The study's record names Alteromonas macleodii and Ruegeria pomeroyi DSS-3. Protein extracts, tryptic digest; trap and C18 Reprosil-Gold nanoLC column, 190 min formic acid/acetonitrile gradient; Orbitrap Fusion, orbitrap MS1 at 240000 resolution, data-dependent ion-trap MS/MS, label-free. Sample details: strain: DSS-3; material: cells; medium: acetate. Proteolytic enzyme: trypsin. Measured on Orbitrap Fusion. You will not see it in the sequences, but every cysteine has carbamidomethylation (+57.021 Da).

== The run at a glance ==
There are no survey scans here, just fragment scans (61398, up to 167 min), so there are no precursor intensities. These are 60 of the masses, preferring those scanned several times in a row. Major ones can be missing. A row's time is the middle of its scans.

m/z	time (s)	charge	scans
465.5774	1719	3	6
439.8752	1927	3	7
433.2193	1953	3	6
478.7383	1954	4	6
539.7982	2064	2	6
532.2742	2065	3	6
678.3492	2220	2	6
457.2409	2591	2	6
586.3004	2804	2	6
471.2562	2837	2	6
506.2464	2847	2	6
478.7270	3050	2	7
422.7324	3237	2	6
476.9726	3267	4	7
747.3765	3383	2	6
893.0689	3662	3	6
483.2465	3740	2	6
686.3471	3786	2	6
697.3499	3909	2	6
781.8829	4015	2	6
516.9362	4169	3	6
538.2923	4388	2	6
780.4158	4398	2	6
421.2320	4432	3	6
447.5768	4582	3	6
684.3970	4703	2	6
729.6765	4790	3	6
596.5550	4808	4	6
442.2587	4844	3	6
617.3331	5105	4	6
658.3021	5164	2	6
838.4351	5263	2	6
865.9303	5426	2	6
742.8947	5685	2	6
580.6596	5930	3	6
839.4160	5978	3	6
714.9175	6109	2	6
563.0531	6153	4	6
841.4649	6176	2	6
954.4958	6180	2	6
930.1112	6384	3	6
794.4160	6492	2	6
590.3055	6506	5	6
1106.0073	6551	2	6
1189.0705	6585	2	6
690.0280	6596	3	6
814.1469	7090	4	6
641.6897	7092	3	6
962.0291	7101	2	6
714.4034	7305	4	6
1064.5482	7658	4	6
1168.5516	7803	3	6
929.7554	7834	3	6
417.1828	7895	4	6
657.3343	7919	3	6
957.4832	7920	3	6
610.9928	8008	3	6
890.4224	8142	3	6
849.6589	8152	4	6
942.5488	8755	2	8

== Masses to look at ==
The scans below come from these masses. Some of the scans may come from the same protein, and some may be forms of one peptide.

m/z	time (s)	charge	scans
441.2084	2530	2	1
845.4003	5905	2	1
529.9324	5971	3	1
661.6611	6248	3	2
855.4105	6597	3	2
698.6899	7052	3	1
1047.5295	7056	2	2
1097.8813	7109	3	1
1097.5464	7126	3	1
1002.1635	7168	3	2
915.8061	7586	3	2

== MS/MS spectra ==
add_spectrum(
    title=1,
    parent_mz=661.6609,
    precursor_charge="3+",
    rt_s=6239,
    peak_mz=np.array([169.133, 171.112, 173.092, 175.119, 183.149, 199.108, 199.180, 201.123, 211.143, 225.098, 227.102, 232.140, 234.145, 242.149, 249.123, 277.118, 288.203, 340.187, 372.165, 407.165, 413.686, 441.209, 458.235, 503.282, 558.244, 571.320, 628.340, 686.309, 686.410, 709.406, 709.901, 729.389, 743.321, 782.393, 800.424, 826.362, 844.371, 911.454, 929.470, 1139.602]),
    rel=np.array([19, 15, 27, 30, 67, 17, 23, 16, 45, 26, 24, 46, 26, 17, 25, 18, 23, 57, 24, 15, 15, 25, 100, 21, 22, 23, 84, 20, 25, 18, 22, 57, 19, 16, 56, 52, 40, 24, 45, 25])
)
Explained peaks:
m/z 171.112: int(GL)
m/z 173.092: int(AT)
m/z 175.119: y1
m/z 183.149: int(PL-CO)
m/z 199.108: int(TP)
m/z 211.143: int(PL)
m/z 225.098: b2
m/z 227.102: int(PE)
m/z 232.140: y2
m/z 340.187: int(PLE)
m/z 372.165: b3
m/z 413.686: b7-H2O++
m/z 441.209: y4-NH3
m/z 458.235: y4
m/z 558.244: b4
m/z 571.320: y5
m/z 628.340: y6
m/z 686.309: b5
m/z 729.389: y7
m/z 743.321: b6
m/z 800.424: y8
m/z 826.362: b7-H2O
m/z 844.371: b7
m/z 911.454: y9-H2O
m/z 929.470: y9
m/z 1139.602: y11
Proposed sequence: HSFWQGTPLEATGLPEGR, very strong, 99%
Source protein: Oligopeptide/dipeptide uptake family ABC transporter, periplasmic substrate-binding protein (yejA, Q5LMM6)

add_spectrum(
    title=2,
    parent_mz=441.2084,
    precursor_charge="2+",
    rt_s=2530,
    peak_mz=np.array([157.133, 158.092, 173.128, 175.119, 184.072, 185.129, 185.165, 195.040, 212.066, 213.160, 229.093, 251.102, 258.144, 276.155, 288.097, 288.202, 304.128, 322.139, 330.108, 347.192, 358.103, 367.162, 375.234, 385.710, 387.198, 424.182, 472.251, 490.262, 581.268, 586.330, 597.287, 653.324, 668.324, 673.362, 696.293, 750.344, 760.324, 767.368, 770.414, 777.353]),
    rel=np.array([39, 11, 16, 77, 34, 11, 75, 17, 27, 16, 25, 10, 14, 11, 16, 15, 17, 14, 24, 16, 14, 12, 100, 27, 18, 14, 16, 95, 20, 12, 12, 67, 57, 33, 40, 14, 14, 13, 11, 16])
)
Explained peaks:
m/z 158.092: y1-NH3
m/z 175.119: y1
m/z 212.066: b2-NH3
m/z 229.093: b2
m/z 288.202: y2
m/z 375.234: y3
m/z 472.251: y4-H2O
m/z 490.262: y4
m/z 653.324: y5
m/z 750.344: y6-NH3
m/z 767.368: y6
Proposed sequence: NNYDSIR, very strong, 99%
Source protein: Oligopeptide/dipeptide uptake family ABC transporter, periplasmic substrate-binding protein (yejA, Q5LMM6)

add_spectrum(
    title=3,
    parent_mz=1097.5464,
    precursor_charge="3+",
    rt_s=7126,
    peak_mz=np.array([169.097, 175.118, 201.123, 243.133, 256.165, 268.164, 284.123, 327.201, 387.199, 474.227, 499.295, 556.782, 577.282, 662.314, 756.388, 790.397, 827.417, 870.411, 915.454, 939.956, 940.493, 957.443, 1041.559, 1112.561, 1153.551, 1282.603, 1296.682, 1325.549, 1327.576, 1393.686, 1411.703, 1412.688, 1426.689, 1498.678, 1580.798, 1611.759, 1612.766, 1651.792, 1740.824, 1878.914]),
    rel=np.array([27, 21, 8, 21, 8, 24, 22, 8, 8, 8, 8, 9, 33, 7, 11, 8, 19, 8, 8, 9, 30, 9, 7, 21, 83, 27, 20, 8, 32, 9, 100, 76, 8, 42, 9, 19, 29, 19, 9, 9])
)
Explained peaks:
m/z 169.097: int(PA)
m/z 175.118: y1
m/z 201.123: int(LS)
m/z 243.133: int(LE)
m/z 268.164: int(PAV)
m/z 284.123: int(DPA)
m/z 387.199: y3
m/z 474.227: y4
m/z 556.782: b10++
m/z 577.282: y11++
m/z 662.314: y6
m/z 756.388: b6
m/z 790.397: b15++
m/z 827.417: b7
m/z 870.411: y8
m/z 939.956: y18++
m/z 940.493: b8
m/z 957.443: y9
m/z 1112.561: b10
m/z 1153.551: y11
m/z 1282.603: y12
m/z 1296.682: b12
m/z 1393.686: b13-H2O
m/z 1411.703: b13
m/z 1498.678: y14
m/z 1580.798: y30++
m/z 1611.759: y15
m/z 1612.766: y15 13C
m/z 1878.914: y18
Proposed sequence: EREVLEALGDALDPAVLSEEPVSAHTSSPDR at M+1, very strong, 99%
Source protein: Oligopeptide/dipeptide uptake family ABC transporter, periplasmic substrate-binding protein (yejA, Q5LMM6)

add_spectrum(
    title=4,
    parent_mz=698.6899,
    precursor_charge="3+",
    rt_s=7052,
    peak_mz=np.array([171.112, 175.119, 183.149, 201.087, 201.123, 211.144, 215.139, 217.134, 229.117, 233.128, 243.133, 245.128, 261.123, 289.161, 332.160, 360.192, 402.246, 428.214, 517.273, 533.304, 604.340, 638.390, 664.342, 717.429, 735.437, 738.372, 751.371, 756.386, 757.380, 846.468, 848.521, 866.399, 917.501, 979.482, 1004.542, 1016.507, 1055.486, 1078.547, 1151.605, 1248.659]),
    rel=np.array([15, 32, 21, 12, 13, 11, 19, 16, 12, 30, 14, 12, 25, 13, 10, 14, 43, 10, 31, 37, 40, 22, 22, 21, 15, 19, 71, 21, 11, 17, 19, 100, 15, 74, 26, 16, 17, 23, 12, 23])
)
Explained peaks:
m/z 175.119: y1
m/z 201.123: int(LD-CO)
m/z 215.139: a2
m/z 229.117: int(LD)
m/z 233.128: int(PY-CO)
m/z 243.133: b2
m/z 261.123: int(PY)
m/z 289.161: y2
m/z 332.160: int(APY)
m/z 360.192: int(PYV)
m/z 402.246: y3
m/z 428.214: b4
m/z 517.273: y4
m/z 664.342: y5
m/z 738.372: b8-H2O
m/z 751.371: y6
m/z 756.386: b8
m/z 866.399: y7
m/z 979.482: y8
m/z 1016.507: b10
m/z 1078.547: y9
Proposed sequence: LEQGIGSAPYVLDSFDINR, very strong, 99%
Source protein: Oligopeptide/dipeptide uptake family ABC transporter, periplasmic substrate-binding protein (yejA, Q5LMM6)
Likely interfering peptide: LGKEPLPLPFSAELAGSTLR, charge 3, m/z 699.40; its peaks: b2 171.112, y5 533.304, y6 604.340, b6 638.390, y7 717.429, b7 735.437, y8 846.468, b8 848.521, y9 917.501, y10 1004.542, y11 1151.605, y12 1248.659

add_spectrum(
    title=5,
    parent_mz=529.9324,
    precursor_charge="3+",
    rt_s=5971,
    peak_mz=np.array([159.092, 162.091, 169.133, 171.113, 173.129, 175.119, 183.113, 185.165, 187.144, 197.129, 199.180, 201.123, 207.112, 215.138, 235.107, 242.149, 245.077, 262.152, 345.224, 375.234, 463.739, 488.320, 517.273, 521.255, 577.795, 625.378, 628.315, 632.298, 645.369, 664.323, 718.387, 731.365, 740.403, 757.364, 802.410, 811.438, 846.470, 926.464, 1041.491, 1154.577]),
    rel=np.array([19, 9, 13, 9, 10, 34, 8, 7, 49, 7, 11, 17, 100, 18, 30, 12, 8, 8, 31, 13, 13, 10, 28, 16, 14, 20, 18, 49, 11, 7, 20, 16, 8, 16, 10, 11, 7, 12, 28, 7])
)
Explained peaks:
m/z 159.092: immonium W
m/z 175.119: y1
m/z 199.180: a2
m/z 345.224: y3
m/z 517.273: y5
m/z 632.298: y6
m/z 731.365: y7
m/z 802.410: y8
Proposed sequence: LLDEAGWAVDGDGIR at M+1, strong, 90%
Source protein: Oligopeptide/dipeptide uptake family ABC transporter, periplasmic substrate-binding protein (yejA, Q5LMM6)

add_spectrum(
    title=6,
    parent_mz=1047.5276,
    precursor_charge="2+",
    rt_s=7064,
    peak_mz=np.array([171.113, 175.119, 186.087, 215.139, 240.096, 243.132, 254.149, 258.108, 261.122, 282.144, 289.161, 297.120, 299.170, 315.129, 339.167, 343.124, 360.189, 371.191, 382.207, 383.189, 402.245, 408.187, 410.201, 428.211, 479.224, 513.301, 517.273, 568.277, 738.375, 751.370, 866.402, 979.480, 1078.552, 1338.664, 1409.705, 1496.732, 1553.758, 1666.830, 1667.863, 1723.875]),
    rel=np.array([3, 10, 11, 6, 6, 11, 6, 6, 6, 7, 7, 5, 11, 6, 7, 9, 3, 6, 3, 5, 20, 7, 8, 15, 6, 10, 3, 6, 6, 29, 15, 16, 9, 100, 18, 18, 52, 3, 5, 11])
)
Same neutral mass as scan 4, in a different charge state and at about the same time. Recurring here: that scan's y1, y2, y3, y4, y6, y7, y8 and y9.
Explained peaks:
m/z 171.113: int(GI)
m/z 175.119: y1
m/z 186.087: int(QG)
m/z 215.139: a2
m/z 240.096: int(EQ-H2O)
m/z 243.132: b2
m/z 258.108: int(EQ)
m/z 261.122: int(PY)
m/z 289.161: y2
m/z 297.120: int(EQG-H2O)
m/z 299.170: int(QGI)
m/z 315.129: int(EQG)
m/z 360.189: int(PYV)
m/z 371.191: b3
m/z 402.245: y3
m/z 410.201: b4-H2O
m/z 428.211: b4
m/z 517.273: y4
m/z 738.375: b8-H2O
m/z 751.370: y6
m/z 866.402: y7
m/z 979.480: y8
m/z 1078.552: y9
m/z 1338.664: y11
m/z 1409.705: y12
m/z 1496.732: y13
m/z 1553.758: y14
m/z 1666.830: y15
m/z 1723.875: y16
Proposed sequence: LEQGIGSAPYVLDSFDINR, very strong, 99%
Source protein: Oligopeptide/dipeptide uptake family ABC transporter, periplasmic substrate-binding protein (yejA, Q5LMM6)

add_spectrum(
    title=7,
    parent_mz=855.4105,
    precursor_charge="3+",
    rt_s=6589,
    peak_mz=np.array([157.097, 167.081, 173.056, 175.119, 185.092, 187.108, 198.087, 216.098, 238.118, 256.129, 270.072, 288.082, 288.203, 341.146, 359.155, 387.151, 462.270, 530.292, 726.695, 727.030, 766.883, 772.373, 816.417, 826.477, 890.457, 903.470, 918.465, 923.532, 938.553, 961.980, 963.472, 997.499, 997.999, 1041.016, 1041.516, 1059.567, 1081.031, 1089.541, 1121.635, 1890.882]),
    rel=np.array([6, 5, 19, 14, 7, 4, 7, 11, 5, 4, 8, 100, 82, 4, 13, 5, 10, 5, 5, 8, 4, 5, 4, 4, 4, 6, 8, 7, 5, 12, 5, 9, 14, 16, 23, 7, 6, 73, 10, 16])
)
Explained peaks:
m/z 157.097: int(PS-CO)
m/z 167.081: int(PS-H2O)
m/z 173.056: b2
m/z 175.119: y1
m/z 185.092: int(PS)
m/z 198.087: int(ASG-H2O)
m/z 216.098: int(ASG)
m/z 238.118: int(PSA-H2O)
m/z 256.129: int(PSA)
m/z 270.072: b3-H2O
m/z 288.082: b3
m/z 288.203: y2
m/z 359.155: a4
m/z 387.151: b4
m/z 530.292: y8++
m/z 766.883: y12++
m/z 816.417: y13++
m/z 903.470: y7
m/z 918.465: y15++
m/z 961.980: y16++
m/z 997.499: y17++
m/z 997.999: y17++ 13C
m/z 1041.016: y18++
m/z 1041.516: y18++ 13C
m/z 1059.567: y8
m/z 1081.031: y19-NH3++
m/z 1089.541: y19++
Proposed sequence: DGDVPSASGFVINMDRPQFQDIR, very strong, 99%
Source protein: Oligopeptide/dipeptide uptake family ABC transporter, periplasmic substrate-binding protein (yejA, Q5LMM6)

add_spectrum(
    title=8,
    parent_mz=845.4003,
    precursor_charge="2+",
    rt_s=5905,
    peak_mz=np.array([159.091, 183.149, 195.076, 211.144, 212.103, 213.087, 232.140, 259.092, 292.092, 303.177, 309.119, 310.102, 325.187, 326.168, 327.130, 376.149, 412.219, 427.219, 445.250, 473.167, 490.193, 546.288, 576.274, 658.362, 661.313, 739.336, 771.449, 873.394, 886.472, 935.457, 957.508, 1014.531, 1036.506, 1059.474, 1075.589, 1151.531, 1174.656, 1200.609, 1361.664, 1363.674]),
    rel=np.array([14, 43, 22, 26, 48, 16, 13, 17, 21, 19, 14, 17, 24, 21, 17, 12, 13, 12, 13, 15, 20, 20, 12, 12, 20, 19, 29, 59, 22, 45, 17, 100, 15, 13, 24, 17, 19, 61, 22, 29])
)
Explained peaks:
m/z 159.091: immonium W
m/z 195.076: b2-NH3
m/z 212.103: b2
m/z 213.087: int(PD)
m/z 232.140: y2
m/z 309.119: b3-H2O
m/z 310.102: b3-NH3
m/z 327.130: b3
m/z 376.149: int(PDY)
m/z 445.250: y4
m/z 473.167: b4-NH3
m/z 490.193: b4
m/z 658.362: y6
m/z 771.449: y7
m/z 886.472: y8
m/z 957.508: y9
m/z 1014.531: y10
m/z 1200.609: y11
m/z 1363.674: y12
Proposed sequence: NPDYWGADLNVNVGR, very strong, 99%
Source protein: Oligopeptide/dipeptide uptake family ABC transporter, periplasmic substrate-binding protein (yejA, Q5LMM6)

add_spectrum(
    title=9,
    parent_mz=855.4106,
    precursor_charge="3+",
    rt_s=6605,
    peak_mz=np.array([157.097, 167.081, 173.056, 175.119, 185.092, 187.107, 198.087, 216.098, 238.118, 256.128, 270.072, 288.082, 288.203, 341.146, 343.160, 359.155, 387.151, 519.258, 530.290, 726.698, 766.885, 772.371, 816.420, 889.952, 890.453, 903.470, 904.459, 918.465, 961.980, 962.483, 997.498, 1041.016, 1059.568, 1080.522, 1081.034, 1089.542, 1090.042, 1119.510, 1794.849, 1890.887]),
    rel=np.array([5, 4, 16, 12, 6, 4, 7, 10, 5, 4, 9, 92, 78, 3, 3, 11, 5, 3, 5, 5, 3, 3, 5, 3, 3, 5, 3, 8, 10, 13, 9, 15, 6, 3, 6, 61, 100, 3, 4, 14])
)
The same precursor as scan 7 and at about the same time. Recurring here: that scan's y8++, y12++, y13++, y15++, y16++, y17++, y18++ and y19++.
Explained peaks:
m/z 157.097: int(PS-CO)
m/z 167.081: int(PS-H2O)
m/z 173.056: b2
m/z 175.119: y1
m/z 185.092: int(PS)
m/z 198.087: int(ASG-H2O)
m/z 216.098: int(ASG)
m/z 238.118: int(PSA-H2O)
m/z 256.128: int(PSA)
m/z 270.072: b3-H2O
m/z 288.082: b3
m/z 288.203: y2
m/z 343.160: int(PSAS)
m/z 359.155: a4
m/z 387.151: b4
m/z 530.290: y8++
m/z 766.885: y12++
m/z 816.420: y13++
m/z 889.952: y14++
m/z 890.453: y14++ 13C
m/z 903.470: y7
m/z 918.465: y15++
m/z 961.980: y16++
m/z 962.483: y16++ 13C
m/z 997.498: y17++
m/z 1041.016: y18++
m/z 1059.568: y8
m/z 1081.034: y19-NH3++
m/z 1089.542: y19++
m/z 1090.042: y19++ 13C
Proposed sequence: DGDVPSASGFVINMDRPQFQDIR, very strong, 99%
Source protein: Oligopeptide/dipeptide uptake family ABC transporter, periplasmic substrate-binding protein (yejA, Q5LMM6)

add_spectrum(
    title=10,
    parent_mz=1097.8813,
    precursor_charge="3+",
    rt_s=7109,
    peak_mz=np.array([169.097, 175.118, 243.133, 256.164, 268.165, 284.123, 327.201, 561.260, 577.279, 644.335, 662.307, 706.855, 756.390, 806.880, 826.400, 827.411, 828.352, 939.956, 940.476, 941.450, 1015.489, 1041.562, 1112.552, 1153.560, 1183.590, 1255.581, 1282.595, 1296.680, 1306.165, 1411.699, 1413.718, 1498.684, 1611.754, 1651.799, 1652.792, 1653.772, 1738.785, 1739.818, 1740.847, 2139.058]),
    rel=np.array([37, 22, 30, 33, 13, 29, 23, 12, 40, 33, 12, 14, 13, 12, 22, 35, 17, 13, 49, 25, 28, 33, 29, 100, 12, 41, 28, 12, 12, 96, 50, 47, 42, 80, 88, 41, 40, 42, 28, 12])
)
Explained peaks:
m/z 175.118: y1
m/z 268.165: int(PAV)
m/z 284.123: int(DPA)
m/z 561.260: y5
m/z 577.279: y11++
m/z 662.307: y6
m/z 756.390: b6
m/z 939.956: y18++
m/z 1112.552: b10
m/z 1153.560: y11
m/z 1183.590: b11
m/z 1282.595: y12
m/z 1296.680: b12
m/z 1411.699: b13
m/z 1611.754: y15
Proposed sequence: EREVLEALGDALDPAVLSEEPVSAHTSSPDR at M+2, strong, 90%
Source protein: Oligopeptide/dipeptide uptake family ABC transporter, periplasmic substrate-binding protein (yejA, Q5LMM6)

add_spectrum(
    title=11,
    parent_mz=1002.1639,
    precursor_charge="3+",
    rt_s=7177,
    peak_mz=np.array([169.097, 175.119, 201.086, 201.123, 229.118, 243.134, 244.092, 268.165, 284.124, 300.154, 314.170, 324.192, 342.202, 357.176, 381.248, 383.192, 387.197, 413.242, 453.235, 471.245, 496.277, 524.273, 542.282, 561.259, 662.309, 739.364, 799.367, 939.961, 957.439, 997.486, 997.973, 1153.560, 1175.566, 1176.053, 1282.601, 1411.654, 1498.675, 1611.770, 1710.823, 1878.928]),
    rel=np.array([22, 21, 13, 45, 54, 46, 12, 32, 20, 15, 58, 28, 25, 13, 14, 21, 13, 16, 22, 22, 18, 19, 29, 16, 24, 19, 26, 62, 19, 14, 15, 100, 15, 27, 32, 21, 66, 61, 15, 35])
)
Explained peaks:
m/z 169.097: int(PA)
m/z 175.119: y1
m/z 201.086: int(EA)
m/z 201.123: a2
m/z 229.118: b2
m/z 243.134: int(LE)
m/z 244.092: int(GDA)
m/z 268.165: int(PAV)
m/z 284.124: int(DPA)
m/z 300.154: int(DAL)
m/z 314.170: int(LEA)
m/z 324.192: b3-H2O
m/z 342.202: b3
m/z 357.176: int(ALGD)
m/z 381.248: int(PAVL)
m/z 383.192: int(DPAV)
m/z 387.197: y3
m/z 413.242: int(VLEA)
m/z 453.235: b4-H2O
m/z 471.245: b4
m/z 524.273: b5-H2O
m/z 542.282: b5
m/z 561.259: y5
m/z 662.309: y6
m/z 799.367: y7
m/z 939.961: y18++
m/z 957.439: y9
m/z 997.486: y19++
m/z 1153.560: y11
m/z 1175.566: y23++
m/z 1282.601: y12
m/z 1411.654: y13
m/z 1498.675: y14
m/z 1611.770: y15
m/z 1710.823: y16
m/z 1878.928: y18
Proposed sequence: EVLEALGDALDPAVLSEEPVSAHTSSPDR, very strong, 99%
Source protein: Oligopeptide/dipeptide uptake family ABC transporter, periplasmic substrate-binding protein (yejA, Q5LMM6)

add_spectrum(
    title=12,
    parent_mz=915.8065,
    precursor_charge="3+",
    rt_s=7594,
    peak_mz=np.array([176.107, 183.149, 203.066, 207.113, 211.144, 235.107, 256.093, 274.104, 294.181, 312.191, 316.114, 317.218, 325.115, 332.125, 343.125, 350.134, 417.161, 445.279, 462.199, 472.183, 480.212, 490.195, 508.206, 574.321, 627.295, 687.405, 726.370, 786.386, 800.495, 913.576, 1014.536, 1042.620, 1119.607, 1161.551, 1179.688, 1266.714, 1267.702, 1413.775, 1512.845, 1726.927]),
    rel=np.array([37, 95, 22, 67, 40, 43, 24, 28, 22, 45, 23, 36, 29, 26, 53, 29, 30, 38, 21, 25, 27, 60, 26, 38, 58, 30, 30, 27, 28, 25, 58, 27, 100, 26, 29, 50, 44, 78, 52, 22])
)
Explained peaks:
m/z 183.149: int(PI-CO)
m/z 203.066: int(SD)
m/z 207.113: a2
m/z 211.144: int(PI)
m/z 235.107: b2
m/z 256.093: int(DGT-H2O)
m/z 274.104: int(DGT)
m/z 294.181: int(TPI-H2O)
m/z 312.191: int(TPI)
m/z 316.114: int(AED)
m/z 317.218: y3
m/z 332.125: b3-H2O
m/z 350.134: b3
m/z 417.161: int(TAED)
m/z 445.279: y4
m/z 480.212: a5
m/z 490.195: b5-H2O
m/z 508.206: b5
m/z 574.321: y5
m/z 627.295: int(PITAED)
m/z 687.405: y6
m/z 800.495: y7
m/z 913.576: y8
m/z 1014.536: y18++
m/z 1042.620: y9
m/z 1119.607: y20++
m/z 1179.688: y10
m/z 1266.714: y11
m/z 1413.775: y12
m/z 1512.845: y13
m/z 1726.927: y15
Proposed sequence: FSDGTPITAEDVVFSHELLLEQGLK, very strong, 99%
Source protein: Oligopeptide/dipeptide uptake family ABC transporter, periplasmic substrate-binding protein (yejA, Q5LMM6)

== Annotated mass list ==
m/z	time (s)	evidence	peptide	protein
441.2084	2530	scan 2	NNYDSIR	yejA
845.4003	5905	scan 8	NPDYWGADLNVNVGR	yejA
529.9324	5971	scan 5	LLDEAGWAVDGDGIR at M+1	yejA
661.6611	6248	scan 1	HSFWQGTPLEATGLPEGR	yejA
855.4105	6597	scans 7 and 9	DGDVPSASGFVINMDRPQFQDIR	yejA
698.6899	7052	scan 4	LEQGIGSAPYVLDSFDINR	yejA
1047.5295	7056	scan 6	LEQGIGSAPYVLDSFDINR	yejA
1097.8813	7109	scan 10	EREVLEALGDALDPAVLSEEPVSAHTSSPDR at M+2	yejA
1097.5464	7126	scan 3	EREVLEALGDALDPAVLSEEPVSAHTSSPDR at M+1	yejA
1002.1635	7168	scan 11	EVLEALGDALDPAVLSEEPVSAHTSSPDR	yejA
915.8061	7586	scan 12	FSDGTPITAEDVVFSHELLLEQGLK	yejA

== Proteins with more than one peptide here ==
- Scans 1, 2, 3, 4, 5, 6, 7, 8, 9, 10, 11 and 12: 9 peptides of Oligopeptide/dipeptide uptake family ABC transporter, periplasmic substrate-binding protein (yejA, Q5LMM6). These scans cover residues 157-181, 244-262, 269-290, 341-363, 390-438 and 451-465 of its 646 residues.